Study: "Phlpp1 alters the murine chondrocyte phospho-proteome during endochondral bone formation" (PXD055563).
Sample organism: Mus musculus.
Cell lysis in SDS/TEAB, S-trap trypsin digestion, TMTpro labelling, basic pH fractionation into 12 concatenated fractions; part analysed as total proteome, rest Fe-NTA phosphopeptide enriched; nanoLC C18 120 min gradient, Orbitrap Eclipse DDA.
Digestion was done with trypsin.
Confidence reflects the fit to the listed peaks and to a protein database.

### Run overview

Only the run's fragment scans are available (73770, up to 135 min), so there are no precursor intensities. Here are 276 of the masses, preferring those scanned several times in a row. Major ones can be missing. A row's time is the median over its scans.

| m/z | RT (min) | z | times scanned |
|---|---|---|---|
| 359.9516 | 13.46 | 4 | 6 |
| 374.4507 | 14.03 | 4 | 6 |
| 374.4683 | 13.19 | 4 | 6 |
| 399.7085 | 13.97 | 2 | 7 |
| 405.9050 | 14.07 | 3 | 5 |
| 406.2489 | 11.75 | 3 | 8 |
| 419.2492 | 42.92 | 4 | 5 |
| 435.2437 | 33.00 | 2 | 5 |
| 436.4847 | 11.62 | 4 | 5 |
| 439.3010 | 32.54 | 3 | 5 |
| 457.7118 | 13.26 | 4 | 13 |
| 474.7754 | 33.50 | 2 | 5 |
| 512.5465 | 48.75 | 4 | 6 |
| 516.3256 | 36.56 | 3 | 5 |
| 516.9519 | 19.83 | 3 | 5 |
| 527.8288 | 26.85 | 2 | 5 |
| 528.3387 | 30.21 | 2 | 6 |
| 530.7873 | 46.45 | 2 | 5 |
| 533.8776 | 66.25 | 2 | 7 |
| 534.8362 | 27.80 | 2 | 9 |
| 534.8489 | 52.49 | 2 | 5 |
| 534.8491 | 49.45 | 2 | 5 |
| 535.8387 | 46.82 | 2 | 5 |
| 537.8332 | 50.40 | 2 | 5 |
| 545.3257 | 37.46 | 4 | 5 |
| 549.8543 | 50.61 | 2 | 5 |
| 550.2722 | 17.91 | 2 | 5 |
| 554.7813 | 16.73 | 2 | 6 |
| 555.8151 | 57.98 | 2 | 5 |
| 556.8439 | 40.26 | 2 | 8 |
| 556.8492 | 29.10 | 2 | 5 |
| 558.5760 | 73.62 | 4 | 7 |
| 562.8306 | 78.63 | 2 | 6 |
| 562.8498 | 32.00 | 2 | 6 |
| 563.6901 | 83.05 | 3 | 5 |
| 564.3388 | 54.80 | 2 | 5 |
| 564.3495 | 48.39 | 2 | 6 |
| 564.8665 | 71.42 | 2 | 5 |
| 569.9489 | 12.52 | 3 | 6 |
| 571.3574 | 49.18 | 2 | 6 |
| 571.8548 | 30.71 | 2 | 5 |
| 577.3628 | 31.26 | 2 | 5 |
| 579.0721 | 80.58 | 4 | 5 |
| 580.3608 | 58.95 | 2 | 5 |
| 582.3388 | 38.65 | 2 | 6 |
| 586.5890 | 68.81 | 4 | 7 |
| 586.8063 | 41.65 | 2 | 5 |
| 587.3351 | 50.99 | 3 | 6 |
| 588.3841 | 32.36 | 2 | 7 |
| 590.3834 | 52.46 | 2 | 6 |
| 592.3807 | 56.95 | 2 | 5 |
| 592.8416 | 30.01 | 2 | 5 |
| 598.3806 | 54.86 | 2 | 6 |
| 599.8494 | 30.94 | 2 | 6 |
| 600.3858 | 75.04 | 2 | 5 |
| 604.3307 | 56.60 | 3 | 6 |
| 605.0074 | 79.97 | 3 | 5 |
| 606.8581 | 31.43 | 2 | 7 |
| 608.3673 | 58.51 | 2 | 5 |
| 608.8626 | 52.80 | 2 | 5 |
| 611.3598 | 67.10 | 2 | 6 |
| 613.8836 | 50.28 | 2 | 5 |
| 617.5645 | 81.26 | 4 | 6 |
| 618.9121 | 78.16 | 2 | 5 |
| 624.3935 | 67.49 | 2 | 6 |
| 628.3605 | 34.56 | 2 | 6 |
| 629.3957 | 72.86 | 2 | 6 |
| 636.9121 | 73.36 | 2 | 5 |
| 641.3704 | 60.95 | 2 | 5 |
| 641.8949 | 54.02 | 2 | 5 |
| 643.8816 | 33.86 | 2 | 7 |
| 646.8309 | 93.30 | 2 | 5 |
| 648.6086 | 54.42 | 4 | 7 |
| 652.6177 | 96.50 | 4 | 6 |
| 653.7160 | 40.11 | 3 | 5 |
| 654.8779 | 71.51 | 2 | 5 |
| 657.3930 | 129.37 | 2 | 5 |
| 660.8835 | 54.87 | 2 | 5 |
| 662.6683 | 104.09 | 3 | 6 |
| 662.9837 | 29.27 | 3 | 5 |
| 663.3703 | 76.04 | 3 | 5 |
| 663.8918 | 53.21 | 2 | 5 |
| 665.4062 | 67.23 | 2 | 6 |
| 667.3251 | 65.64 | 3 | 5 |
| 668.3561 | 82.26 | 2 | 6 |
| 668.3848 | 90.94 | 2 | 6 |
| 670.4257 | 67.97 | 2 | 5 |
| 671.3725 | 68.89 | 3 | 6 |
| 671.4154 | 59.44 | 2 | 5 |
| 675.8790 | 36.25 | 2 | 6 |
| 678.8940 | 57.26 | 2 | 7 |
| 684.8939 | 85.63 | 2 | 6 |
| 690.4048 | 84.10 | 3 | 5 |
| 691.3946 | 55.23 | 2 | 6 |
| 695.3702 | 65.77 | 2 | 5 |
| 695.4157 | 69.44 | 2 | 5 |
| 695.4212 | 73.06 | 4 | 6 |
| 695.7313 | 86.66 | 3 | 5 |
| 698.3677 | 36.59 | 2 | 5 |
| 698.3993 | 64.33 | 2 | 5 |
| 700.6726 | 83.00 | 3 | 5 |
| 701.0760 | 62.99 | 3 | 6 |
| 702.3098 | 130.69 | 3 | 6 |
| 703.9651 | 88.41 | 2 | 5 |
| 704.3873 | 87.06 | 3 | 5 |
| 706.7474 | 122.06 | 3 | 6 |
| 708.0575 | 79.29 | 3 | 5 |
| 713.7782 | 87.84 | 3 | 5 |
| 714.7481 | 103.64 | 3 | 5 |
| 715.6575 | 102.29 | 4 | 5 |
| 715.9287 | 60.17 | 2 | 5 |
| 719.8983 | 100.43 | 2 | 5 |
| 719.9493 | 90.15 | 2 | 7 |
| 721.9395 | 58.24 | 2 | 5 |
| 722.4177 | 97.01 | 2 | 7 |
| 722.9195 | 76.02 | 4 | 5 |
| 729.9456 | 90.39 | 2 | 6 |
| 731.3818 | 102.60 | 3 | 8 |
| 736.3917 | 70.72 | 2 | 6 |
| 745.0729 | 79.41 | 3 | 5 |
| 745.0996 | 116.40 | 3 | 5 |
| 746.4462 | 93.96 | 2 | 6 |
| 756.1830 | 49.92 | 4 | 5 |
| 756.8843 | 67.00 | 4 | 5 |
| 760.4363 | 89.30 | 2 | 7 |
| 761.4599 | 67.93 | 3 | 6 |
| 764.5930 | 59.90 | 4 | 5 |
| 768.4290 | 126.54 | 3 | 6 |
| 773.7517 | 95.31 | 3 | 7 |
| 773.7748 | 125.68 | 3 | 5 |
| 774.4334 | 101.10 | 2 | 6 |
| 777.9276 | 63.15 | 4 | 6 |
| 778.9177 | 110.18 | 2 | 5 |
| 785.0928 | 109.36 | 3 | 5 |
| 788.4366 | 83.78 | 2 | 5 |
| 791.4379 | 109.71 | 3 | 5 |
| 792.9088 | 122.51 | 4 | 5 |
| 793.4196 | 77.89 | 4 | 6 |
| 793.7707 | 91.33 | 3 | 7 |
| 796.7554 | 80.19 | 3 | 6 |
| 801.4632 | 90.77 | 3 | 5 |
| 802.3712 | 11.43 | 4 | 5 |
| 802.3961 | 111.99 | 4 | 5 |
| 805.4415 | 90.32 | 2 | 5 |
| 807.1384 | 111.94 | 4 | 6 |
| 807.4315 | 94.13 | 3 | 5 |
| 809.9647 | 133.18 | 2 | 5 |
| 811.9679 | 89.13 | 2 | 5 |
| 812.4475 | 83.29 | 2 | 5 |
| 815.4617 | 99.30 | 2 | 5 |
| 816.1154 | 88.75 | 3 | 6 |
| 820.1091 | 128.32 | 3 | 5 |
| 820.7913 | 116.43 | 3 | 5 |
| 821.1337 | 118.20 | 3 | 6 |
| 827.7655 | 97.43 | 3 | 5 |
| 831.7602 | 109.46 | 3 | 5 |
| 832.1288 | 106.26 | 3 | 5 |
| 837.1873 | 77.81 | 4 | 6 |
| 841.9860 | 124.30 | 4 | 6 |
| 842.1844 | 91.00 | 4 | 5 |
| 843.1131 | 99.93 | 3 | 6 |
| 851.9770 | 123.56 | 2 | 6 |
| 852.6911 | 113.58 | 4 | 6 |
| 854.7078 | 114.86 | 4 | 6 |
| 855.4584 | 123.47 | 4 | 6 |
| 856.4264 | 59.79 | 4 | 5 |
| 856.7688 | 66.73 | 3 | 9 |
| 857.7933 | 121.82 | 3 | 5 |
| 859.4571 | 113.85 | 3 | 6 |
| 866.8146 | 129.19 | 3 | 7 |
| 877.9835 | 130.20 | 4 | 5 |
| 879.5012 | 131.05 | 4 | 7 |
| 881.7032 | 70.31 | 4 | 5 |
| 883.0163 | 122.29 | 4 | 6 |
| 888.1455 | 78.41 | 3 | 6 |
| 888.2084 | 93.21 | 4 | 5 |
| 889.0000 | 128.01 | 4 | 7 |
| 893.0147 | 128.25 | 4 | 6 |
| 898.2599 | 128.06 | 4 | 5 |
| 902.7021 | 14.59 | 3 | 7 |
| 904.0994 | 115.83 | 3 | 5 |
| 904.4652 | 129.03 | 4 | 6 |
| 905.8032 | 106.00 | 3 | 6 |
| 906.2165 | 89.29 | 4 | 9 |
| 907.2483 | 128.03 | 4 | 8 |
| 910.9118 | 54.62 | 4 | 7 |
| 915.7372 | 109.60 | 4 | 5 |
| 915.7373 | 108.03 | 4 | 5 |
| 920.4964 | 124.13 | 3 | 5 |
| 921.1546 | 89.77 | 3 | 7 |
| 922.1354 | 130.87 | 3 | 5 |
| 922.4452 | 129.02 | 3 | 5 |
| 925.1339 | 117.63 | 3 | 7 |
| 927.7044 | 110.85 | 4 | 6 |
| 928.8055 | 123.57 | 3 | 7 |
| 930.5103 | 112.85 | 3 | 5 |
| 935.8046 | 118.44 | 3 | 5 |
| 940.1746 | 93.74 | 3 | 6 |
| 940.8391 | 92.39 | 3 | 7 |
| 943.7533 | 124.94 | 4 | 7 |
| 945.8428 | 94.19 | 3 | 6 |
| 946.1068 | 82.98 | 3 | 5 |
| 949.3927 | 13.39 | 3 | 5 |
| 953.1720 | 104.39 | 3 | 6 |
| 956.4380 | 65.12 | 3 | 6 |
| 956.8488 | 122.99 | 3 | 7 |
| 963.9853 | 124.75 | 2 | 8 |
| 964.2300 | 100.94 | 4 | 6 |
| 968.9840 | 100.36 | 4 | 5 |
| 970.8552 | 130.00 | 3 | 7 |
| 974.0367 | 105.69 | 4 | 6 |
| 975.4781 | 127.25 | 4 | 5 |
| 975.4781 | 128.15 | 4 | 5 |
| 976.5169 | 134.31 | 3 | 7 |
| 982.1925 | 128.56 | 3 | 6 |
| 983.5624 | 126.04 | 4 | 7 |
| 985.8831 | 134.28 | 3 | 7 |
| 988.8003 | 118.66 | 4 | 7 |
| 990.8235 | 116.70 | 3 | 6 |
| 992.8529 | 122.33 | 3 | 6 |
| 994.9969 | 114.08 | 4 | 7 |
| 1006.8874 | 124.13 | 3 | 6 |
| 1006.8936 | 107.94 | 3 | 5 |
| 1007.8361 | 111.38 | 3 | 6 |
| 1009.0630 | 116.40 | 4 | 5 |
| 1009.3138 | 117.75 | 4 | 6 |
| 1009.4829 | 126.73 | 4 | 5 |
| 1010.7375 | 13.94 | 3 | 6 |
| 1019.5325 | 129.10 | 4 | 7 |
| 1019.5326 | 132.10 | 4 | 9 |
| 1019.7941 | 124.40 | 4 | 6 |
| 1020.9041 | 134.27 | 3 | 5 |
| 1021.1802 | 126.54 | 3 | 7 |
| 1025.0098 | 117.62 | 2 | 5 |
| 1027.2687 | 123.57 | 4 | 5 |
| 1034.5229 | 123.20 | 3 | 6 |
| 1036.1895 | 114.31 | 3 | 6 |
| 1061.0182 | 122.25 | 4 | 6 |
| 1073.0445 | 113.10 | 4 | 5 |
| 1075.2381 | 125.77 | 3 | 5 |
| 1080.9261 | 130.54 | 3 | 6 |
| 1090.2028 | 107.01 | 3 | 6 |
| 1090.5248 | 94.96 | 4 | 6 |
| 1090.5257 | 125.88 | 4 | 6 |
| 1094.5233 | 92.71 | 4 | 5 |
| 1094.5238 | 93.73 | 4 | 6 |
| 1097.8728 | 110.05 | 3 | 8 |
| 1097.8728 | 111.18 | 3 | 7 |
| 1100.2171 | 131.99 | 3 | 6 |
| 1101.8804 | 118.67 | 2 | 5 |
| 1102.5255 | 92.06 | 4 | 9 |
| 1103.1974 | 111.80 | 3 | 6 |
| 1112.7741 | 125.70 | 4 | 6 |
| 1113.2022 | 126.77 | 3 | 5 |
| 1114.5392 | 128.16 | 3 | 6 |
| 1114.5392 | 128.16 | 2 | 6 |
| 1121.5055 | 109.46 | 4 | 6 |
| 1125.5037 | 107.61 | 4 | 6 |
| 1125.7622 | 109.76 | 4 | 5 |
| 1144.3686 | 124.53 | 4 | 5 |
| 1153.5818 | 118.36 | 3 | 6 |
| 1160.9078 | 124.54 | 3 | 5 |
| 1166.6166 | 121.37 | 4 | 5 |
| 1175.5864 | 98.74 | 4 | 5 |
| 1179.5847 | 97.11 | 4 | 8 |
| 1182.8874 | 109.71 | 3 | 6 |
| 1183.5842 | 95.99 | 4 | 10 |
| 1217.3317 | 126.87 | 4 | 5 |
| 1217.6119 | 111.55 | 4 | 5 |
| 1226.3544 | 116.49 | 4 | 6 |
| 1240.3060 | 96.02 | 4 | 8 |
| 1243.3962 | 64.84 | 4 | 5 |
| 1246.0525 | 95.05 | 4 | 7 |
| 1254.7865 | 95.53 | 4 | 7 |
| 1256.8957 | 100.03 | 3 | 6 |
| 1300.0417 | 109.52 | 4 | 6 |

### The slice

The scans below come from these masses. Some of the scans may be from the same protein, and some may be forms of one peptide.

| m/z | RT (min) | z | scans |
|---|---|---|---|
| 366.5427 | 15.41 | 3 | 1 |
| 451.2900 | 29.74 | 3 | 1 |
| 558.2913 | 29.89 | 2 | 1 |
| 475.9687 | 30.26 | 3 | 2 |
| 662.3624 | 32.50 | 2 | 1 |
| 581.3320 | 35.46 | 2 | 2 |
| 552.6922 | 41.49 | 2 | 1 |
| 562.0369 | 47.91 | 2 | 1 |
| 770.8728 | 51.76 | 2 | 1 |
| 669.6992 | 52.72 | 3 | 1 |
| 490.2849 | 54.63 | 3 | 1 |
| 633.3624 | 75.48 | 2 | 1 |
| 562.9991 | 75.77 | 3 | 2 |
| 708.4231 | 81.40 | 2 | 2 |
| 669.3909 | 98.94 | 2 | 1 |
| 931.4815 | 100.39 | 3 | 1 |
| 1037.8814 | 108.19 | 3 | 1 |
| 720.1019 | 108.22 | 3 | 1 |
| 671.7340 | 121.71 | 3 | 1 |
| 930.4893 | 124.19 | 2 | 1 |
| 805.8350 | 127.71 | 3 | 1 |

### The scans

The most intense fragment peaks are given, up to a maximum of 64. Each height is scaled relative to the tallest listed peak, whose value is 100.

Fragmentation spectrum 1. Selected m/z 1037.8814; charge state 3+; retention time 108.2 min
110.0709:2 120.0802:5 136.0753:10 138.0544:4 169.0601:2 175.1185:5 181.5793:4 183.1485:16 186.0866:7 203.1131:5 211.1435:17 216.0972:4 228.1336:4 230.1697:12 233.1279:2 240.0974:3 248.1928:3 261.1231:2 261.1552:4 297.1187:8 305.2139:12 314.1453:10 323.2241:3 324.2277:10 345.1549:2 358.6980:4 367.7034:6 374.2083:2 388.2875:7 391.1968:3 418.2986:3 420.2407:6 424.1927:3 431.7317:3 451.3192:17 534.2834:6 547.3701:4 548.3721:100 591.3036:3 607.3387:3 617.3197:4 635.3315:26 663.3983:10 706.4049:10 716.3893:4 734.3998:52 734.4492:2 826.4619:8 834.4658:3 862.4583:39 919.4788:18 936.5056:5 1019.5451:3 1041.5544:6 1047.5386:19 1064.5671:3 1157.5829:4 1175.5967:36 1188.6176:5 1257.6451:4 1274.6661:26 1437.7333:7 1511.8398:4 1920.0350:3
Fragment annotation: y(1) +K[TMTpro] 451.3192 | y(2) +P 548.3721 | y(3) +D 663.3983 | y(4) +Y 826.4619 | y(6) +SQ 1041.5544 | y(7) +F 1188.6176 | y(10) +PII 1511.8398 | b(1) +[TMTpro]-D 420.2407 | b(2) +N 534.2834 | b(3) +T 635.3315 | b(4) +V 734.3998 | b(5) +Q 862.4583 | b(6) +G 919.4788 | b(7) +Q 1047.5386 | b(8) +Q 1175.5967 | b(9) +V 1274.6661 | b(10) +Y 1437.7333 | y(5)-H2O 936.5056 | b(3)-H2O 617.3197 | b(4)-H2O 716.3893 | b(8)-H2O 1157.5829 | b(9)-NH3 1257.6451 | a(3) 607.3387 | a(4) 706.4049 | a(5) 834.4658 | a(7) 1019.5451 | int. PI-CO 183.1485 | int. QG 186.0866 | int. PI 211.1435 | int. NT 216.0972 | int. VQ 228.1336 | int. YP-CO 233.1279 | int. YP 261.1231 | int. QGQ 314.1453 | int. PII 324.2277 | int. YPI 374.2083 | int. QVY 391.1968 | imm. F 120.0802 | imm. Y 136.0753 | cleaved tag 305.2139
ID: [TMTpro]-DNTVQGQQVYYPIIFSQYDPK[TMTpro]
How sure: 0.99
Other possibilities: none
Source protein: Chondroitin sulfate synthase 3 (Chsy3, Q5DTK1)

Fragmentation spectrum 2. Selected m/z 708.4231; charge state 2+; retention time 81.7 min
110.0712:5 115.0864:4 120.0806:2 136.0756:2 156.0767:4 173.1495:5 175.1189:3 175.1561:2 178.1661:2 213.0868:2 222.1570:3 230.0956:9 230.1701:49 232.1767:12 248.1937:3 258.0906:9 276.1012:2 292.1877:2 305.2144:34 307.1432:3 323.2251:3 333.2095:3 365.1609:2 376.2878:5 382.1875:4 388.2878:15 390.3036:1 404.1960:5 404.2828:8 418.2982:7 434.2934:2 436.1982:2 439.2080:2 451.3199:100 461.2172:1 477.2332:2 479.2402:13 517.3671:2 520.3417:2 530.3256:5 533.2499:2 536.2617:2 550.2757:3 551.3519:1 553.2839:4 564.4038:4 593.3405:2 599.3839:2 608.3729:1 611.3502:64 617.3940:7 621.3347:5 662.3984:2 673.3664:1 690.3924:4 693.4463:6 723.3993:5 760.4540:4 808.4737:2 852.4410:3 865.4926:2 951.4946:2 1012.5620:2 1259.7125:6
Fragment annotation: y(1) +K[TMTpro] 451.3199 | y(2) +I 564.4038 | y(3) +E 693.4463 | y(4) +N[Deamidated] 808.4737 | y(5) +G 865.4926 | y(6) +F 1012.5620 | b(1) +[TMTpro]-V 404.2828 | b(2) +F 551.3519 | b(3) +G 608.3729 | b(4) +N[Deamidated] 723.3993 | b(5) +E 852.4410 | y(1)-NH3 434.2934 | a(1) 376.2878 | imm. F 120.0806 | cleaved tag 305.2144
ID: [TMTpro]-VFGN[Deamidated]EIK[TMTpro]
How sure: 0.99
Other possibilities: none
Source protein: Nucleolin (Ncl, P09405)

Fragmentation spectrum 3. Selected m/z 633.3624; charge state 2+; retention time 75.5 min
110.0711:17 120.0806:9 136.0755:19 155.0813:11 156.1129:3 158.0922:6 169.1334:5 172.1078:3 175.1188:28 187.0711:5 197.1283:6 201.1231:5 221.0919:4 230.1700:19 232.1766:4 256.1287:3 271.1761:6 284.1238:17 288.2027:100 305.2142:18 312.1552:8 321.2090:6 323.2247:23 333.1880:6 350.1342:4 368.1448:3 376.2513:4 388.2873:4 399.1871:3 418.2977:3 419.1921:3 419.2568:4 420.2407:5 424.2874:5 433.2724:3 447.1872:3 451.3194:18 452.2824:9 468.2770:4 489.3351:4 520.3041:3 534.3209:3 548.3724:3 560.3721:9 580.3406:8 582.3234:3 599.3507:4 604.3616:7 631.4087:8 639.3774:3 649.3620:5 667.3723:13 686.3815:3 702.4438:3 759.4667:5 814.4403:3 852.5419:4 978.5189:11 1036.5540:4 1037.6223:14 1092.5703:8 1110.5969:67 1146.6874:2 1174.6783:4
Fragment annotation: y(1) +R 175.1188 | y(2) +I 288.2027 | y(5) +PVD 599.3507 | y(6) +S 686.3815 | y(7) +Q 814.4403 | b(1) +[TMTpro]-F 452.2824 | b(2) +Q 580.3406 | b(3) +S 667.3723 | b(6) +PVD 978.5189 | y(1)-NH3 158.0922 | y(2)-NH3 271.1761 | y(5)-NH3 582.3234 | b(3)-H2O 649.3620 | a(1) 424.2874 | a(3) 639.3774 | int. PVD 312.1552 | int. SPVD 399.1871 | imm. F 120.0806 | cleaved tag 305.2142
ID: [TMTpro]-FQSPVDIR
How sure: 0.95
Other possibilities: none
Source protein: Carbonic anhydrase 9 (Ca9, Q8VHB5)

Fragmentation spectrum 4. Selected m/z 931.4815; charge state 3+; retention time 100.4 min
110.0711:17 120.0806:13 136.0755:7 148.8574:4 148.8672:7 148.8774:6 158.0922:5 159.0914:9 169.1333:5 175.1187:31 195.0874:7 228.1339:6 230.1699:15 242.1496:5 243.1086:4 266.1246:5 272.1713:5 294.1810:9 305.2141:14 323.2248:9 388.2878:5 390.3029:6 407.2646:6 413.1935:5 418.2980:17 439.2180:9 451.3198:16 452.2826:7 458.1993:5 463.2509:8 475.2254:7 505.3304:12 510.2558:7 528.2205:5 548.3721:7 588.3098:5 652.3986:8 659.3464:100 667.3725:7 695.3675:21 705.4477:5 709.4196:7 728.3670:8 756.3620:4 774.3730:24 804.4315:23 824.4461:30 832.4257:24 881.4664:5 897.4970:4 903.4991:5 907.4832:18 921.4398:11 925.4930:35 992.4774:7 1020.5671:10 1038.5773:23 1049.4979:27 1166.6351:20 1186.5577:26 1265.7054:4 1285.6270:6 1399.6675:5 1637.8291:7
Fragment annotation: y(1) +R 175.1187 | y(5) 475.2254 | y(6) +L 588.3098 | y(7) +A 659.3464 | y(8) +N[Deamidated] 774.3730 | y(9) +F 921.4398 | y(10) +A 992.4774 | y(11) +G 1049.4979 | y(12) +H 1186.5577 | y(13) +V 1285.6270 | y(14) +N 1399.6675 | b(1) +[TMTpro]-L 418.2980 | b(2) +S 505.3304 | b(3) +F 652.3986 | b(4) +G 709.4196 | b(5) +D 824.4461 | b(6) +T 925.4930 | b(7) +L 1038.5773 | b(8) +Q 1166.6351 | b(9) +V 1265.7054 | y(1)-NH3 158.0922 | y(5)-NH3 458.1993 | y(8)-H2O 756.3620 | b(6)-H2O 907.4832 | b(7)-H2O 1020.5671 | a(1) 390.3029 | a(6) 897.4970 | int. HG 195.0874 | int. QV 228.1339 | int. LQ 242.1496 | int. QN 243.1086 | int. HGA 266.1246 | int. HGAF 413.1935 | imm. H 110.0711 | imm. F 120.0806 | cleaved tag 305.2141
ID: [TMTpro]-LSFGDTLQVQNVHGAFN[Deamidated]ALGGADR
How sure: 0.99
Other possibilities: none
Source protein: Endoplasmic reticulum-Golgi intermediate compartment protein 1 (Ergic1, Q9DC16)

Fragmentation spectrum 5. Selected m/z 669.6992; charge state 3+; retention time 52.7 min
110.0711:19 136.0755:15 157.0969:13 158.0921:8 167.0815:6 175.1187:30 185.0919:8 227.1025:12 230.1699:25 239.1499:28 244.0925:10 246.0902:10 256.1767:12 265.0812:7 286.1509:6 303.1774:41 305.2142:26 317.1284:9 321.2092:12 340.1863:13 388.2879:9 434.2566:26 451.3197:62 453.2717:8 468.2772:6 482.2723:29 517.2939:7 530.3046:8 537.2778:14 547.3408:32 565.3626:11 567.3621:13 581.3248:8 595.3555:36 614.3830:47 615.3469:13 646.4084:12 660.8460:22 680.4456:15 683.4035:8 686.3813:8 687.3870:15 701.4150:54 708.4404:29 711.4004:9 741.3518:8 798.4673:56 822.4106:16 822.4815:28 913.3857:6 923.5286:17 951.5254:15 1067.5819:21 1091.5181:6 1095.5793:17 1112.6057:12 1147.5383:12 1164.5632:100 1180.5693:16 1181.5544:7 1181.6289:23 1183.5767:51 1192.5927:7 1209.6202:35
Fragment annotation: y(1) +K[TMTpro] 451.3197 | y(2) +Y 614.3830 | y(3) +S 701.4150 | y(4) +P 798.4673 | b(2) +VR 256.1767 | b(4) +PE 482.2723 | b(5) +I 595.3555 | b(6) +I 708.4404 | b(7) +N 822.4815 | b(8) +E 951.5254 | b(10) +SG 1095.5793 | b(11) +N 1209.6202 | y(3)-H2O 683.4035 | b(2)-NH3 239.1499 | b(11)-NH3 1192.5927 | a(5) 567.3621 | a(6) 680.4456 | a(8) 923.5286 | a(10) 1067.5819 | a(11) 1181.6289 | int. PEI 340.1863 | int. PEII 453.2717 | imm. Y 136.0755 | cleaved tag 305.2142
ID: VRPEIINESGNPSYK[TMTpro]
How sure: 0.99
Other possibilities: none
Source protein: Thioredoxin domain-containing protein 12 (Txndc12, Q9CQU0)

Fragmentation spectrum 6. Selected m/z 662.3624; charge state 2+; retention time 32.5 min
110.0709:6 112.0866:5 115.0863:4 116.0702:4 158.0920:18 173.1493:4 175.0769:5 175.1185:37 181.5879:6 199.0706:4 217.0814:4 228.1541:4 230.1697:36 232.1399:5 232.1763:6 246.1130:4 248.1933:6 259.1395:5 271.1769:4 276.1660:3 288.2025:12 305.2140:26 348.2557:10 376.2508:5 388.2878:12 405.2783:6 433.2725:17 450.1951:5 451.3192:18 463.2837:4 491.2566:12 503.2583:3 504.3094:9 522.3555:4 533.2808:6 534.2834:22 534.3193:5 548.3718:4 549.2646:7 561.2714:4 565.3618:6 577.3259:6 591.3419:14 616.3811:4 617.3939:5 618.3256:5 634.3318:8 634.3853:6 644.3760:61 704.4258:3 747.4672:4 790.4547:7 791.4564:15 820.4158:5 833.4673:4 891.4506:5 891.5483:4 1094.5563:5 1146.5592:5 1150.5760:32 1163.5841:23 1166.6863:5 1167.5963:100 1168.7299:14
Fragment annotation: y(1) +R 175.1185 | y(2) +T 276.1660 | y(4) +SQ 491.2566 | y(7) +LSE 820.4158 | y(8) +A 891.4506 | b(1) +[TMTpro]-Q 433.2725 | b(2) +A 504.3094 | b(3) +L 617.3939 | b(4) +S 704.4258 | b(5) +E 833.4673 | y(1)-NH3 158.0920 | y(2)-NH3 259.1395 | a(1) 405.2783 | imm. R-NH3 112.0866 | cleaved tag 305.2140
ID: [TMTpro]-QALSESQTR
How sure: 0.99
Other possibilities: none
Source protein: Kinesin-like protein KIFC3 (Kifc3, O35231)

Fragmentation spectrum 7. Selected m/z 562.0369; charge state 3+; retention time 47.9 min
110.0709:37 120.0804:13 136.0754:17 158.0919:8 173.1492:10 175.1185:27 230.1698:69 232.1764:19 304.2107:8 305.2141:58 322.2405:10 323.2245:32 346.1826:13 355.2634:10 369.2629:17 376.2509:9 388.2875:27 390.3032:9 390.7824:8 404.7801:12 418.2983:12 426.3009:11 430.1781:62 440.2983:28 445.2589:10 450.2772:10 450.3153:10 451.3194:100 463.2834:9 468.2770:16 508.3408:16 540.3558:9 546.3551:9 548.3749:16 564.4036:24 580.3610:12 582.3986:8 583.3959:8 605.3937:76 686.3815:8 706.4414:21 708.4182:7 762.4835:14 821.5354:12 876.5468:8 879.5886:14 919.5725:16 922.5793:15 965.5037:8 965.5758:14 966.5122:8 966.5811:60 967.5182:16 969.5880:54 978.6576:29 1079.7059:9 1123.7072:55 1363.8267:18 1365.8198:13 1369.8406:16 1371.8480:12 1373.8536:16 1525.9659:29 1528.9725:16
Fragment annotation: y(1) +K[TMTpro] 451.3194 | y(2) +G 508.3408 | y(3) +P 605.3937 | y(4) +T 706.4414 | y(6) +AV 876.5468 | b(1)++ +[TMTpro]-K[TMTpro] 369.2629 | b(2)++ +A 404.7801 | b(3) +A 879.5886 | b(3)++ 440.2983 | b(4) +V 978.6576 | b(5) +T 1079.7059 | b(5)++ 540.3558 | cleaved tag 305.2141
ID: [TMTpro]-K[TMTpro]AAVTPGK[TMTpro]
How sure: 0.99
Other possibilities: none
Source protein: Nucleolin (Ncl, P09405)

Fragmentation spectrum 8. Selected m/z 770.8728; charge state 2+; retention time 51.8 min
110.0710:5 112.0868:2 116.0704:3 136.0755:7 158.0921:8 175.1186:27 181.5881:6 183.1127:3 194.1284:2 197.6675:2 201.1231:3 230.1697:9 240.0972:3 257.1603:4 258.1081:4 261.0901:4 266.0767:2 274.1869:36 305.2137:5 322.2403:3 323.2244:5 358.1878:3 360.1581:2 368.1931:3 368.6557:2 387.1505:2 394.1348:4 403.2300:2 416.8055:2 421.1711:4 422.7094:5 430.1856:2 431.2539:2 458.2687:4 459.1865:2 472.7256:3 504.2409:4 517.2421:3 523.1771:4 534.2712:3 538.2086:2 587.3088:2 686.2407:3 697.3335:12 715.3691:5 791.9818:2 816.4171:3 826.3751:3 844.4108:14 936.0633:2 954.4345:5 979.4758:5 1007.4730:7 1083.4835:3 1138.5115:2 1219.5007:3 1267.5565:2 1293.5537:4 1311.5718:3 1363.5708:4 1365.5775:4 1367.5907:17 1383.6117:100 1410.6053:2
Fragment annotation: y(1) +R 175.1186 | y(2) +V 274.1869 | y(3) +E 403.2300 | y(4) +M 534.2712 | y(5) +Y 697.3335 | y(6) +E 826.3751 | y(7) +Q 954.4345 | y(8) +E 1083.4835 | b(1) +[TMTpro]-H[Oxidation] 458.2687 | b(2) +E 587.3088 | b(3) +Q 715.3691 | b(4) +E 844.4108 | b(4)++ 422.7094 | b(5) +Y 1007.4730 | b(5)++ 504.2409 | b(6) +M 1138.5115 | b(7) +E 1267.5565 | y(1)-NH3 158.0921 | y(2)-NH3 257.1603 | y(4)-NH3 517.2421 | a(4) 816.4171 | a(5) 979.4758 | int. MEV 360.1581 | int. EQE 387.1505 | int. QEY 421.1711 | imm. H 110.0710 | imm. R-NH3 112.0868 | imm. Y 136.0755 | cleaved tag 305.2137
ID: [TMTpro]-H[Oxidation]EQEYMEVR
How sure: 0.90
Other possibilities: none
Source protein: Transmembrane emp24 domain-containing protein 2 (Tmed2, Q9R0Q3)

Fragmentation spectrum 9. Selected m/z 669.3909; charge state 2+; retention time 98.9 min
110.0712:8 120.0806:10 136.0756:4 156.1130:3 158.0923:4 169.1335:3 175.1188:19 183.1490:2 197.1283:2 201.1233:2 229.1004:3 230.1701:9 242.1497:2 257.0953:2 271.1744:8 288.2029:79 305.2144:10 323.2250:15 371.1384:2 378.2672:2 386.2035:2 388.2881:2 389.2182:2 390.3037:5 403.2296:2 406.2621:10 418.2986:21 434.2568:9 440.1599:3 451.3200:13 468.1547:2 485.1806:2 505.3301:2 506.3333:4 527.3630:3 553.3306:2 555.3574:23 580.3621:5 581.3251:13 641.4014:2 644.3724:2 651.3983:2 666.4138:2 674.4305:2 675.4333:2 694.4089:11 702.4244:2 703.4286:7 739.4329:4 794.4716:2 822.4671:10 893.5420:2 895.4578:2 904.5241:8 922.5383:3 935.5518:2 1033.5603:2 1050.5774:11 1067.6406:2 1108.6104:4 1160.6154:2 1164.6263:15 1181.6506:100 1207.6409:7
Fragment annotation: y(1) +R 175.1188 | y(2) +L 288.2029 | y(3) +D 403.2296 | y(5) +QI 644.3724 | y(7) +FL 904.5241 | b(1) +[TMTpro]-E 434.2568 | b(2) +F 581.3251 | b(3) +L 694.4089 | b(4) +Q 822.4671 | b(5) +I 935.5518 | b(6) +D 1050.5774 | y(1)-NH3 158.0923 | y(2)-NH3 271.1744 | y(3)-NH3 386.2035 | b(6)-NH3 1033.5603 | a(1) 406.2621 | a(2) 553.3306 | a(3) 666.4138 | a(4) 794.4716 | int. LQ 242.1497 | int. FLQ 389.2182 | imm. F 120.0806 | cleaved tag 305.2144
ID: [TMTpro]-EFLQIDLR
How sure: 0.99
Other possibilities: none
Source protein: Discoidin domain-containing receptor 2 (Ddr2, Q62371)

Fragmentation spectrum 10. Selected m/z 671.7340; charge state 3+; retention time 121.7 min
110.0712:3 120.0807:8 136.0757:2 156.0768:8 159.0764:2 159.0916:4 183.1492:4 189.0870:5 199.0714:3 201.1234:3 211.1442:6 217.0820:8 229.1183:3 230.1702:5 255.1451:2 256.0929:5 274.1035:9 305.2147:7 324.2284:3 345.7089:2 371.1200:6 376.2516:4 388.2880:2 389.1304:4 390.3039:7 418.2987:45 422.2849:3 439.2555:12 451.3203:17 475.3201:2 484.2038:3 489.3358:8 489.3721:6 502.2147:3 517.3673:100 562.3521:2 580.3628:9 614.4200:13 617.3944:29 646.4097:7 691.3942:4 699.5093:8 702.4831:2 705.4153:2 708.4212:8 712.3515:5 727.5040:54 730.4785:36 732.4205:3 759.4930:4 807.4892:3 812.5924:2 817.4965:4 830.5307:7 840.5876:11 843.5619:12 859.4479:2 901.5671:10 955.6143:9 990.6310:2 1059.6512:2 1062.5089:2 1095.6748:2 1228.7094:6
Fragment annotation: y(1) +K[TMTpro] 451.3203 | y(2) +E 580.3628 | y(3) +Q 708.4212 | y(4) +V 807.4892 | b(1) +[TMTpro]-A 376.2516 | b(2) +L 489.3358 | b(3) +Q 617.3944 | b(4) +L 730.4785 | b(5) +L 843.5619 | b(6) +F 990.6310 | y(2)-H2O 562.3521 | y(3)-NH3 691.3942 | y(3)-H2O++ 345.7089 | b(7)-H2O 1059.6512 | a(4) 702.4831 | imm. F 120.0807 | cleaved tag 305.2147
ID: [TMTpro]-ALQLLFSEVQEK[TMTpro]
How sure: 0.99
Other possibilities: none
Source protein: Kinesin-like protein KIFC3 (Kifc3, O35231)

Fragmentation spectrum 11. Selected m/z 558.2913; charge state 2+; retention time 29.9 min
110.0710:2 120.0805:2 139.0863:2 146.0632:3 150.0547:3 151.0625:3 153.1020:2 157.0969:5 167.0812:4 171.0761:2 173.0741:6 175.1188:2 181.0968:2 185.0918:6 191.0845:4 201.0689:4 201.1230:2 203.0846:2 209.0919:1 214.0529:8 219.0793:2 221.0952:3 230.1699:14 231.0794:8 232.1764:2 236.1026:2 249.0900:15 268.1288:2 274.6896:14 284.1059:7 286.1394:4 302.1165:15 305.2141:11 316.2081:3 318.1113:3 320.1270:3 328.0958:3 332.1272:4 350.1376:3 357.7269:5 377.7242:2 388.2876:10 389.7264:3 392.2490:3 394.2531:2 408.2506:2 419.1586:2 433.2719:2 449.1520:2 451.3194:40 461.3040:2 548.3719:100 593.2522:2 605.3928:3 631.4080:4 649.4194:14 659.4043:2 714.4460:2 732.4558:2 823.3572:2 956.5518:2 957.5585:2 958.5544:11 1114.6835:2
Fragment annotation: y(1) +K[TMTpro] 451.3194 | y(2) +P 548.3719 | y(3) +T 649.4194 | b(2) +MS 219.0793 | b(3) +T 320.1270 | y(3)-H2O 631.4080 | y(4)-CH4SO 732.4558 | y(4)-H2O++ 389.7264 | b(2)-H2O 201.0689 | b(3)-H2O 302.1165 | b(4)-H2O 449.1520 | a(2) 191.0845 | int. TM[Oxidation]-CO 221.0952 | int. TM[Oxidation]-H2O 231.0794 | int. TM[Oxidation] 249.0900 | int. TM[Oxidation]T-H2O 332.1272 | int. TM[Oxidation]T 350.1376 | cleaved tag 305.2141
ID: MSTM[Oxidation]TPK[TMTpro]
How sure: 0.99
Other possibilities: none
Source protein: Transmembrane emp24 domain-containing protein 2 (Tmed2, Q9R0Q3)

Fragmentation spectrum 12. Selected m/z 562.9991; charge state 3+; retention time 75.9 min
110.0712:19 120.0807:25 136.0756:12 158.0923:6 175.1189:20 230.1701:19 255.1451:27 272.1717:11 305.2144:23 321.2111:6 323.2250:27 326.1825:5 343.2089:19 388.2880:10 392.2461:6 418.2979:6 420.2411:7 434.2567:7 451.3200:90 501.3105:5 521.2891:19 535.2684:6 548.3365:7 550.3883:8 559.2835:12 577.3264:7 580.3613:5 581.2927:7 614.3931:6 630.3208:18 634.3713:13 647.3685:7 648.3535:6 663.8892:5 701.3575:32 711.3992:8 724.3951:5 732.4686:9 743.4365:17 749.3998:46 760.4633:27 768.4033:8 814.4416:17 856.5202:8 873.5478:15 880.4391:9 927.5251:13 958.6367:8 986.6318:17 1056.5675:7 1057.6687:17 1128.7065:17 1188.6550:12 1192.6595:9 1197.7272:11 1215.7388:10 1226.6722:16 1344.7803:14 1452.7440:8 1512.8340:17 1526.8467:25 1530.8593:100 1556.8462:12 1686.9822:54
Fragment annotation: y(1) +R 175.1189 | y(2) +P 272.1717 | y(3) +A 343.2089 | y(5) +SE 559.2835 | y(6) +A 630.3208 | y(7) +A 701.3575 | y(8) +L 814.4416 | y(9) +L 927.5251 | y(10) +E 1056.5675 | y(12) +GL 1226.6722 | b(4) 760.4633 | b(5) +L 873.5478 | b(6) +L 986.6318 | b(7) +A 1057.6687 | b(8) +A 1128.7065 | b(9) +S 1215.7388 | b(10) +E 1344.7803 | y(1)-NH3 158.0923 | y(2)-NH3 255.1451 | y(3)-NH3 326.1825 | b(2)-NH3 501.3105 | b(3)-NH3 614.3931 | b(4)-NH3 743.4365 | b(5)-NH3 856.5202 | b(9)-H2O 1197.7272 | b(10)-H2O++ 663.8892 | a(4) 732.4686 | a(6) 958.6367 | precursor 1686.9822 | cleaved tag 305.2144
ID: [TMTpro]-RGLELLAASEAPR
How sure: 0.99
Other possibilities: none
Source protein: Active regulator of SIRT1 (Rps19bp1, Q8C6B9)

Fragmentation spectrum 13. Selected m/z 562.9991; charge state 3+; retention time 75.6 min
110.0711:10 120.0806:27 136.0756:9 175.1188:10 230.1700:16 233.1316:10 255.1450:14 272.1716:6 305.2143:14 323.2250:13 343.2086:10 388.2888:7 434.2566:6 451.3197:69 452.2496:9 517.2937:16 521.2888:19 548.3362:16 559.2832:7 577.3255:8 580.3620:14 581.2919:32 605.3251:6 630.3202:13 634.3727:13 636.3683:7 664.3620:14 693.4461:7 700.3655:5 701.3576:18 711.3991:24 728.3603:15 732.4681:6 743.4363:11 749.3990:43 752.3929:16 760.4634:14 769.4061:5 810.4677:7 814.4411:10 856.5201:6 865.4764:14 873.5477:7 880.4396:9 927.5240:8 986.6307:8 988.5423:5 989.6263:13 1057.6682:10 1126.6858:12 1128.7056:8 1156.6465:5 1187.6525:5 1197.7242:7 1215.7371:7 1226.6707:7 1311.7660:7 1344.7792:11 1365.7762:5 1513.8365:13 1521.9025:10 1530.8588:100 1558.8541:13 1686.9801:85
The same precursor as scan 12 and at about the same time. Recurring here: that scan's y(2), y(3), y(5), y(6), y(7), y(8), y(9) and y(12).
Fragment annotation: y(1) +R 175.1188 | y(2) +P 272.1716 | y(3) +A 343.2086 | y(5) +SE 559.2832 | y(6) +A 630.3202 | y(7) +A 701.3576 | y(8) +L 814.4411 | y(9) +L 927.5240 | y(12) +GLE 1226.6707 | b(4) 760.4634 | b(5) +L 873.5477 | b(6) +L 986.6307 | b(7) +A 1057.6682 | b(8) +A 1128.7056 | b(9) +S 1215.7371 | b(10) +E 1344.7792 | y(2)-NH3 255.1450 | y(12)-NH3++ 605.3251 | b(4)-NH3 743.4363 | b(5)-NH3 856.5201 | b(9)-H2O 1197.7242 | a(4) 732.4681 | precursor 1686.9801 | cleaved tag 305.2143
ID: [TMTpro]-RGLELLAASEAPR
How sure: 0.99
Other possibilities: none
Source protein: Active regulator of SIRT1 (Rps19bp1, Q8C6B9)
Probable second peptide in the scan: [TMTpro]-TAAYVNAIEK[TMTpro] (3+), giving y(1) 451.3197 | b(3) 548.3362 | y(2) 580.3620 | y(3) 693.4461 | b(4) 711.3991 | b(5) 810.4677

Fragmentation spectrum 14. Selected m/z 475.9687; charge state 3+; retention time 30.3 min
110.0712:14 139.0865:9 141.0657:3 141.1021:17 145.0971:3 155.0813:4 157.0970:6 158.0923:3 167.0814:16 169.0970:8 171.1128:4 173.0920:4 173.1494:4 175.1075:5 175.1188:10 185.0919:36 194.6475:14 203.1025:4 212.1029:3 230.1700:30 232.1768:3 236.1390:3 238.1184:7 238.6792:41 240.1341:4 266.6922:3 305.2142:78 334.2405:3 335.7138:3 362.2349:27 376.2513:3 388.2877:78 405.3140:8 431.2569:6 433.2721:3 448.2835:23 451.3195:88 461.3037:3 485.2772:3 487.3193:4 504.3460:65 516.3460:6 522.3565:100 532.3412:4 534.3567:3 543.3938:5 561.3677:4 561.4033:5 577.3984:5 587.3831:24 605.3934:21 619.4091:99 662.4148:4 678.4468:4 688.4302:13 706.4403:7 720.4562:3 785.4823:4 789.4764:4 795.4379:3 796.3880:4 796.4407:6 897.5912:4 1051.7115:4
Fragment annotation: y(1) +K[TMTpro] 451.3195 | y(2) +A 522.3565 | y(3) +P 619.4091 | y(4) +T 720.4562 | b(2) +K[TMTpro]A 504.3460 | b(3) +T 605.3934 | b(4) +T 706.4403 | b(2)-NH3 487.3193 | b(3)-H2O 587.3831 | b(4)-H2O 688.4302 | b(5)-H2O 789.4764 | a(1) 405.3140 | a(3) 577.3984 | a(4) 678.4468 | int. PA-CO 141.1021 | int. AT-CO 145.0971 | int. AT-H2O 155.0813 | int. PA 169.0970 | int. AT 173.0920 | int. TT-CO 175.1075 | int. TT-H2O 185.0919 | int. TT 203.1025 | cleaved tag 305.2142
ID: K[TMTpro]ATTTPAK[TMTpro]
How sure: 0.90
Other possibilities: [TMTpro]-KATTTPAK[TMTpro], probability 0.05
Localization is not certain.
Source protein: Nucleolin (Ncl, P09405)

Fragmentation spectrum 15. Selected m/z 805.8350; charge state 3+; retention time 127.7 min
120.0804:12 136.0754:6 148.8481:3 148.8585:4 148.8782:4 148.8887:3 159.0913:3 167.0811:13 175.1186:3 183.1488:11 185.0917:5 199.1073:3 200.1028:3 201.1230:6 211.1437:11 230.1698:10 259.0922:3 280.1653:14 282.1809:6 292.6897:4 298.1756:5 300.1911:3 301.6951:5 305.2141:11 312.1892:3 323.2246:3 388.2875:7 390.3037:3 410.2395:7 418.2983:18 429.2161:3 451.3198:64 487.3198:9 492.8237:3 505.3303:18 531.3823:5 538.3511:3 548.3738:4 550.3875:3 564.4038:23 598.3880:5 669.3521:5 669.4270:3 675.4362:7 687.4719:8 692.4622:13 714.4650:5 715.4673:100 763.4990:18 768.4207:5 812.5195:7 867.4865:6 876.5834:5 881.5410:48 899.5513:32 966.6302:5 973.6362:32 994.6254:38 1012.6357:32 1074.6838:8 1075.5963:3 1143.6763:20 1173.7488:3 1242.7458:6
Fragment annotation: y(1) +K[TMTpro] 451.3198 | y(2) +I 564.4038 | y(3) +Q 692.4622 | y(4) +A 763.4990 | y(5) +L 876.5834 | y(6) +P 973.6362 | y(6)++ 487.3198 | y(7) +T 1074.6838 | y(8) +V 1173.7488 | b(1) +[TMTpro]-L 418.2983 | b(2) +S 505.3303 | b(4) +PL 715.4673 | b(5) +P 812.5195 | b(6) +S 899.5513 | b(7) +L 1012.6357 | b(8) +M 1143.6763 | b(9) +V 1242.7458 | y(3)-NH3 675.4362 | b(6)-H2O 881.5410 | b(7)-H2O 994.6254 | a(1) 390.3037 | a(4) 687.4719 | int. SP-H2O 167.0811 | int. PL-CO 183.1488 | int. SP 185.0917 | int. TP 199.1073 | int. AQ 200.1028 | int. SL 201.1230 | int. PL 211.1437 | int. SPL-H2O 280.1653 | int. PLA 282.1809 | int. SPL 298.1756 | int. VVT 300.1911 | int. TPL 312.1892 | int. PLAQ 410.2395 | int. PSLM 429.2161 | cleaved tag 305.2141
ID: [TMTpro]-LSPLPSLMVVTPLAQIK[TMTpro]
How sure: 0.99
Other possibilities: none
Source protein: BCAS3 microtubule associated cell migration factor (Bcas3, Q8CCN5)

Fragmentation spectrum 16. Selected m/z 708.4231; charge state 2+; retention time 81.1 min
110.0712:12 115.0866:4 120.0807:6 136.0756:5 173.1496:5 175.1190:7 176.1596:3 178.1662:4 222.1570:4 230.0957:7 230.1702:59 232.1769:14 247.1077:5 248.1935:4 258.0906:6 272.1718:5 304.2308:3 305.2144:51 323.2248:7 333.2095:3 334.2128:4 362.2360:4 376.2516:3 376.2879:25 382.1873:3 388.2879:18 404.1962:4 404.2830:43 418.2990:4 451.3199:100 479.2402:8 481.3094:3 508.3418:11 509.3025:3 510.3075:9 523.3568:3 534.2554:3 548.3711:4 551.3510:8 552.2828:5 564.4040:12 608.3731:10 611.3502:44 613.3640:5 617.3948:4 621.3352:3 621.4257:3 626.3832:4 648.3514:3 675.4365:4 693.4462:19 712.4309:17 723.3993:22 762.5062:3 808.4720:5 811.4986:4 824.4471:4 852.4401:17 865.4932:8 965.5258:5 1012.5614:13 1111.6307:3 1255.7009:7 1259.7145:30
The same precursor as scan 2. Shared peaks include scan 2's b(4), b(5), y(1), y(2), y(3), y(4), y(5) and y(6).
Fragment annotation: y(1) +K[TMTpro] 451.3199 | y(2) +I 564.4040 | y(3) +E 693.4462 | y(4) +N[Deamidated] 808.4720 | y(5) +G 865.4932 | y(6) +F 1012.5614 | b(1) +[TMTpro]-V 404.2830 | b(2) +F 551.3510 | b(3) +G 608.3731 | b(4) +N[Deamidated] 723.3993 | b(5) +E 852.4401 | b(6) +I 965.5258 | y(3)-H2O 675.4365 | a(1) 376.2879 | a(2) 523.3568 | a(5) 824.4471 | imm. F 120.0807 | cleaved tag 305.2144
ID: [TMTpro]-VFGN[Deamidated]EIK[TMTpro]
How sure: 0.99
Other possibilities: none
Source protein: Nucleolin (Ncl, P09405)

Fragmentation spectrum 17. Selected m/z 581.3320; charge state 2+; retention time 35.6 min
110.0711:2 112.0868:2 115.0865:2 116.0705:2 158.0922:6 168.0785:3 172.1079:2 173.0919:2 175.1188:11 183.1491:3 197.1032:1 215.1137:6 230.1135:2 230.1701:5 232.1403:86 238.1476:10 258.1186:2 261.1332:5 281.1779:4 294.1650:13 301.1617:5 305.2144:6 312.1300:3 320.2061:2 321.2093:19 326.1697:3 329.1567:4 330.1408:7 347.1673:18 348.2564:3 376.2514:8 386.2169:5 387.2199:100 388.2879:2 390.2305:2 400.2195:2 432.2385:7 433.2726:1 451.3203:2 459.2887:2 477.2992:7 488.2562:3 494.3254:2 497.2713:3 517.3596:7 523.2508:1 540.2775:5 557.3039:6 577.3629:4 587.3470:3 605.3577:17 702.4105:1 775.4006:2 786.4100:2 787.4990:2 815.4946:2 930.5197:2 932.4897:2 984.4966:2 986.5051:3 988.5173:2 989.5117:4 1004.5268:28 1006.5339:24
Fragment annotation: y(1) +R 175.1188 | y(2) +G 232.1403 | y(3) +N[Deamidated] 347.1673 | y(5) +PL 557.3039 | y(7) +TQ 786.4100 | b(1) +[TMTpro]-A 376.2514 | b(2) +T 477.2992 | b(3) +Q 605.3577 | b(4) +P 702.4105 | b(5) +L 815.4946 | b(6) +N[Deamidated] 930.5197 | y(1)-NH3 158.0922 | y(2)-NH3 215.1137 | y(3)-H2O 329.1567 | y(3)-NH3 330.1408 | y(5)-NH3 540.2775 | b(2)-H2O 459.2887 | b(3)-H2O 587.3470 | a(1) 348.2564 | a(3) 577.3629 | a(5) 787.4990 | int. PLN[Deamidated] 326.1697 | imm. R-NH3 112.0868 | cleaved tag 305.2144
ID: [TMTpro]-ATQPLN[Deamidated]GR
How sure: 0.99
Other possibilities: none
Source protein: Carbonic anhydrase 9 (Ca9, Q8VHB5)

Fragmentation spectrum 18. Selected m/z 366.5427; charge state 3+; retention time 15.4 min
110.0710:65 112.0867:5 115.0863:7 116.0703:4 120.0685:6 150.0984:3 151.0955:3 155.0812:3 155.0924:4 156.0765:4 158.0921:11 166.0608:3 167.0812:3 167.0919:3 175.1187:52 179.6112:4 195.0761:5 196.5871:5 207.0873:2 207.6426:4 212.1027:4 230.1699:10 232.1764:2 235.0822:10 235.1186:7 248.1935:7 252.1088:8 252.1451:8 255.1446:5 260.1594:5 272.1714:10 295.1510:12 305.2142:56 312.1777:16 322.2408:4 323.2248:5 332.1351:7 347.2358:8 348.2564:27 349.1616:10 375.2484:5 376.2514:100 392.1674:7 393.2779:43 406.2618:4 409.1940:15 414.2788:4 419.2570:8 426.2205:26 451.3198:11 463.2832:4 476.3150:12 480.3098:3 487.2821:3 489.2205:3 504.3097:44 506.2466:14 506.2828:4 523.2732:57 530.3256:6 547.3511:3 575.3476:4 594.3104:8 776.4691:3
Fragment annotation: y(1) +R 175.1187 | y(2) +H 312.1777 | y(3) +N 426.2205 | y(4) +P 523.2732 | y(5) +A 594.3104 | b(1) +[TMTpro]-A 376.2514 | b(2) +Q 504.3097 | b(3) +A 575.3476 | y(1)-NH3 158.0921 | y(2)-NH3 295.1510 | y(3)-NH3 409.1940 | y(4)-NH3 506.2466 | b(2)-NH3 487.2821 | a(1) 348.2564 | a(2) 476.3150 | a(3) 547.3511 | int. PN 212.1027 | int. NH 252.1088 | int. PNH 349.1616 | imm. H 110.0710 | imm. R-NH3 112.0867 | cleaved tag 305.2142
ID: [TMTpro]-AQAPNHR
How sure: 0.99
Other possibilities: none
Source protein: GRB10-interacting GYF protein 1 (Gigyf1, Q99MR1)

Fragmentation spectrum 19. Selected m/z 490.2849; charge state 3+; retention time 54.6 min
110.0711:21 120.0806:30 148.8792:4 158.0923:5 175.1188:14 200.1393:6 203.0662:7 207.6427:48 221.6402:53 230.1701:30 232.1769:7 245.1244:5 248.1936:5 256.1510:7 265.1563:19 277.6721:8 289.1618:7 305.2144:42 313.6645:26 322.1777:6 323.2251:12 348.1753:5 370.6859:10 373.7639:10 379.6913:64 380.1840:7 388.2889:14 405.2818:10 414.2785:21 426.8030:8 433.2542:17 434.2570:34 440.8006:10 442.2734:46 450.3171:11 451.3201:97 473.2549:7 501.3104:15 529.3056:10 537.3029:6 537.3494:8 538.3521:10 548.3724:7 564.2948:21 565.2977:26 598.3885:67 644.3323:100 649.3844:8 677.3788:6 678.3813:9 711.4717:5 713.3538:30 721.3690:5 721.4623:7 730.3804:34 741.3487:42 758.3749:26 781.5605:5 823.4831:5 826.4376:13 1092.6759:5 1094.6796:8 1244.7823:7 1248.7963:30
Fragment annotation: y(1) +K[TMTpro] 451.3201 | y(2) +F 598.3885 | y(3) +L 711.4717 | b(1) +[TMTpro]-H 442.2734 | b(1)++ 221.6402 | b(2) +S 529.3056 | b(2)++ 265.1563 | b(3) +D 644.3323 | b(4) +N 758.3749 | b(4)++ 379.6913 | b(2)-H2O++ 256.1510 | b(3)-H2O++ 313.6645 | b(4)-NH3 741.3487 | b(4)-H2O++ 370.6859 | a(1) 414.2785 | a(2) 501.3104 | a(4) 730.3804 | int. SD 203.0662 | imm. H 110.0711 | imm. F 120.0806 | cleaved tag 305.2144
ID: [TMTpro]-HSDNLFK[TMTpro]
How sure: 0.99
Other possibilities: none
Source protein: Syndecan-2 (Sdc2, P43407)

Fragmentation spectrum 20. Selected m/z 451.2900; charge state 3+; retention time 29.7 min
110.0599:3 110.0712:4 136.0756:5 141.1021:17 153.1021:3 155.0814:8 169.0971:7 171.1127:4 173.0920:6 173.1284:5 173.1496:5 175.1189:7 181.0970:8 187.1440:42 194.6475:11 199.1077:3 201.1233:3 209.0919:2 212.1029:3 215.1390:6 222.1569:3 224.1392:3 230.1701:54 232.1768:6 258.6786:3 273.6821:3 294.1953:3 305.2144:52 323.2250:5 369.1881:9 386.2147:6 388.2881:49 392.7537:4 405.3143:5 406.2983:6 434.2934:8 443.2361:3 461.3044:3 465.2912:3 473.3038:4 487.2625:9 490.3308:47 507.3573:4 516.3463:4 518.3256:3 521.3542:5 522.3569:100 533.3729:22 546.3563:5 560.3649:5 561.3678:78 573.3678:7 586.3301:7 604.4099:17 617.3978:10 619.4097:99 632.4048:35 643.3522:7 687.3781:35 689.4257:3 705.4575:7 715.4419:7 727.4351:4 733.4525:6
Fragment annotation: y(2) +AK[TMTpro] 522.3569 | y(3) +P 619.4097 | b(2) +K[TMTpro]G 490.3308 | b(3) +A 561.3678 | b(4) +A 632.4048 | b(5) +T 733.4525 | y(1)-NH3 434.2934 | b(2)-NH3 473.3038 | b(5)-H2O 715.4419 | a(1) 405.3143 | a(3) 533.3729 | a(4) 604.4099 | a(5) 705.4575 | int. PA-CO 141.1021 | int. AT-H2O 155.0814 | int. PA 169.0971 | int. TP-CO 171.1127 | int. AT 173.0920 | int. TP-H2O 181.0970 | int. TP 199.1077 | cleaved tag 305.2144
ID: K[TMTpro]GAATPAK[TMTpro]
How sure: 0.65
Other possibilities: none of these, probability 0.35
Source protein: Nucleolin (Ncl, P09405), if the peptide is right

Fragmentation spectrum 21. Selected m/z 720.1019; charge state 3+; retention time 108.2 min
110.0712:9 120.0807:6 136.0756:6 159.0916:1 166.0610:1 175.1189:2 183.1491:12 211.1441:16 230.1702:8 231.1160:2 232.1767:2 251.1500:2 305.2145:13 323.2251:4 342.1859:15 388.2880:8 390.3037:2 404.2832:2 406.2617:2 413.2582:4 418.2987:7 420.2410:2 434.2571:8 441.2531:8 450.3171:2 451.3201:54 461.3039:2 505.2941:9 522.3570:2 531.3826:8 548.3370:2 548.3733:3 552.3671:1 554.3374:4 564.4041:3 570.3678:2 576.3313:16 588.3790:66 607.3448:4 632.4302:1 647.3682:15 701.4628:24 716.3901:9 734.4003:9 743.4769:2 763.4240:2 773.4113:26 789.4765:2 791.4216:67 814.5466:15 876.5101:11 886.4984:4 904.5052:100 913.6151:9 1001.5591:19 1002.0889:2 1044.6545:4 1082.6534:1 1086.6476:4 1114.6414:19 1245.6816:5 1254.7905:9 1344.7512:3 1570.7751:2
Fragment annotation: y(1) +K[TMTpro] 451.3201 | y(2) +H 588.3790 | y(3) +I 701.4628 | y(4) +I 814.5466 | y(5) +V 913.6151 | y(6) +M 1044.6545 | y(8) +PL 1254.7905 | b(1) +[TMTpro]-E 434.2571 | b(2) +A 505.2941 | b(3) +A 576.3313 | b(4) +A 647.3682 | b(5) +S 734.4003 | b(6) +G 791.4216 | b(7) +L 904.5052 | b(8) +P 1001.5591 | b(9) +L 1114.6414 | b(10) +M 1245.6816 | b(11) +V 1344.7512 | y(2)-H2O 570.3678 | b(5)-H2O 716.3901 | b(6)-H2O 773.4113 | b(7)-H2O 886.4984 | a(1) 406.2617 | a(3) 548.3370 | a(6) 763.4240 | a(7) 876.5101 | a(9) 1086.6476 | int. LP-CO 183.1491 | int. LP 211.1441 | int. MV 231.1160 | int. IH 251.1500 | int. PLM 342.1859 | int. PLMV 441.2531 | int. PLMVI 554.3374 | imm. H 110.0712 | cleaved tag 305.2145
ID: [TMTpro]-EAAASGLPLMVIIHK[TMTpro]
How sure: 0.99
Other possibilities: none
Source protein: Thioredoxin domain-containing protein 12 (Txndc12, Q9CQU0)

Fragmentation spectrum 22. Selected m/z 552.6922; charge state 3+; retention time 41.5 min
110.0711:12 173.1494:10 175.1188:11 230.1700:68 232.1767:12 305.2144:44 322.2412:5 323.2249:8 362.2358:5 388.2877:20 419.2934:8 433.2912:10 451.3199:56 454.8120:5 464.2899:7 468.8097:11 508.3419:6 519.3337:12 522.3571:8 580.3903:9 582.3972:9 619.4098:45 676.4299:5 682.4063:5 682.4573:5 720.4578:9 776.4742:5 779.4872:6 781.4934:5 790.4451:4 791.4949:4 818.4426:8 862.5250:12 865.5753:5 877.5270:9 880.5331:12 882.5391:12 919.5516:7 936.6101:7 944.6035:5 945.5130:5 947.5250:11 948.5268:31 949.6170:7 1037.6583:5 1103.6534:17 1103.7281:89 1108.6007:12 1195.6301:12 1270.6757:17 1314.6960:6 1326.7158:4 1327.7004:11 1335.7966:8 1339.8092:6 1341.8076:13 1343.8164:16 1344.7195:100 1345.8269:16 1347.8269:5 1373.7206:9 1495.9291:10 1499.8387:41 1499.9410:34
Fragment annotation: y(1) +K[TMTpro] 451.3199 | y(2) +A 522.3571 | y(3) +P 619.4098 | y(4) +T 720.4578 | y(5) +A 791.4949 | y(6) +A 862.5250 | y(7) +G 919.5516 | b(3) +[TMTpro]-K[TMTpro]GA 865.5753 | b(3)++ 433.2912 | b(4) +A 936.6101 | b(4)++ 468.8097 | b(5) +T 1037.6583 | b(5)++ 519.3337 | cleaved tag 305.2144
ID: [TMTpro]-K[TMTpro]GAATPAK[TMTpro]
How sure: 0.99
Other possibilities: none
Source protein: Nucleolin (Ncl, P09405)

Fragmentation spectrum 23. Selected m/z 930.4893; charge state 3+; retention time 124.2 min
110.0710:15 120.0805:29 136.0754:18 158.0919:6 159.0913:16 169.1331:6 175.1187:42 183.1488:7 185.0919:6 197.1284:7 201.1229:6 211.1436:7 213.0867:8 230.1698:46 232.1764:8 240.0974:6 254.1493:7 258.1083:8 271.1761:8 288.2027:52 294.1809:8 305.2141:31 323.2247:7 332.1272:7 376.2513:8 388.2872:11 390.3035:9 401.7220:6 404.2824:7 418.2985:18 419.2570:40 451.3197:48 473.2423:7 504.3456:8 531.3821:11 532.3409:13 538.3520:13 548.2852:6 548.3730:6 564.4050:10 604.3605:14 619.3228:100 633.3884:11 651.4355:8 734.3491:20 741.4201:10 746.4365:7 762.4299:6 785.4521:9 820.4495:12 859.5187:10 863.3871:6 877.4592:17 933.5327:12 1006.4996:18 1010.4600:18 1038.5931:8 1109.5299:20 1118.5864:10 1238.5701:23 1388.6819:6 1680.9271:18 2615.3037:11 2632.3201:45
Fragment annotation: y(1) +R 175.1187 | y(2) +I 288.2027 | y(4) +ME 548.2852 | y(5) +A 619.3228 | y(6) +D 734.3491 | y(7) +E 863.3871 | y(8) +F 1010.4600 | y(9) +V 1109.5299 | y(10) +E 1238.5701 | b(1) +[TMTpro]-N 419.2570 | b(2) +I 532.3409 | b(3) +T 633.3884 | b(4) +E 762.4299 | b(5) +D 877.4592 | b(6) +E 1006.4996 | b(9) +LK[TMTpro]E 1680.9271 | y(1)-NH3 158.0919 | y(2)-NH3 271.1761 | a(2) 504.3456 | int. AME 332.1272 | imm. F 120.0805 | cleaved tag 305.2141
ID: [TMTpro]-NITEDELK[TMTpro]EVFEDAMEIR
How sure: 0.99
Other possibilities: none
Source protein: Nucleolin (Ncl, P09405)

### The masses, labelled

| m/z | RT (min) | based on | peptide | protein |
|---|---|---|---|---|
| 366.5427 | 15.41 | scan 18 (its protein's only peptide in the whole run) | [TMTpro]-AQAPNHR | Gigyf1 (rests on one peptide) |
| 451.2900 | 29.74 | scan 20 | K[TMTpro]GAATPAK[TMTpro] (uncertain) | Ncl, if the peptide is right |
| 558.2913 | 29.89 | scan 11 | MSTM[Oxidation]TPK[TMTpro] | Tmed2 |
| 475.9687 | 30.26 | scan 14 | K[TMTpro]ATTTPAK[TMTpro] (site uncertain) | Ncl |
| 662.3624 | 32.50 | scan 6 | [TMTpro]-QALSESQTR | Kifc3 |
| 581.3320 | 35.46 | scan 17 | [TMTpro]-ATQPLN[Deamidated]GR | Ca9 |
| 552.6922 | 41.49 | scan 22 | [TMTpro]-K[TMTpro]GAATPAK[TMTpro] | Ncl |
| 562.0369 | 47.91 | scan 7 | [TMTpro]-K[TMTpro]AAVTPGK[TMTpro] | Ncl |
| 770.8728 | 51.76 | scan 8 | [TMTpro]-H[Oxidation]EQEYMEVR | Tmed2 |
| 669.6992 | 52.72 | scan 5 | VRPEIINESGNPSYK[TMTpro] | Txndc12 |
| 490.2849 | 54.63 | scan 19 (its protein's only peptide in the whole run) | [TMTpro]-HSDNLFK[TMTpro] | Sdc2 (rests on one peptide) |
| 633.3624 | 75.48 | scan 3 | [TMTpro]-FQSPVDIR | Ca9 |
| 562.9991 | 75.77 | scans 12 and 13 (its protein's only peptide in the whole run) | [TMTpro]-RGLELLAASEAPR | Rps19bp1 (rests on one peptide) |
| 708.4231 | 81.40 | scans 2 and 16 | [TMTpro]-VFGN[Deamidated]EIK[TMTpro] | Ncl |
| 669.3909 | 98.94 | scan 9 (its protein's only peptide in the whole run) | [TMTpro]-EFLQIDLR | Ddr2 (rests on one peptide) |
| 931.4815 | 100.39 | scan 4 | [TMTpro]-LSFGDTLQVQNVHGAFN[Deamidated]ALGGADR | Ergic1 |
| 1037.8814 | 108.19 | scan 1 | [TMTpro]-DNTVQGQQVYYPIIFSQYDPK[TMTpro] | Chsy3 |
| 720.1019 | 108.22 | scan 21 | [TMTpro]-EAAASGLPLMVIIHK[TMTpro] | Txndc12 |
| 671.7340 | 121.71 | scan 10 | [TMTpro]-ALQLLFSEVQEK[TMTpro] | Kifc3 |
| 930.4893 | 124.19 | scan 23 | [TMTpro]-NITEDELK[TMTpro]EVFEDAMEIR | Ncl |
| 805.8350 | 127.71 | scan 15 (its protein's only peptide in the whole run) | [TMTpro]-LSPLPSLMVVTPLAQIK[TMTpro] | Bcas3 (rests on one peptide) |

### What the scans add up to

- Scans 2, 7, 14, 16, 22 and 23: 5 peptides of Nucleolin (Ncl, P09405). These scans cover residues 55-62, 80-87, 125-132, 373-379 and 405-422 of its 707 residues. Scan 20 may belong here too.
- Scans 3 and 17: 2 peptides of Carbonic anhydrase 9 (Ca9, Q8VHB5). These scans cover residues 139-146 and 356-363 of its 437 residues.
- Scans 5 and 21: 2 peptides of Thioredoxin domain-containing protein 12 (Txndc12, Q9CQU0). These scans cover residues 47-61 and 122-136 of its 170 residues.
- Scans 6 and 10: 2 peptides of Kinesin-like protein KIFC3 (Kifc3, O35231). These scans cover residues 268-276 and 549-560 of its 824 residues.
- Scans 8 and 11: 2 peptides of Transmembrane emp24 domain-containing protein 2 (Tmed2, Q9R0Q3). These scans cover residues 98-104 and 146-154 of its 201 residues.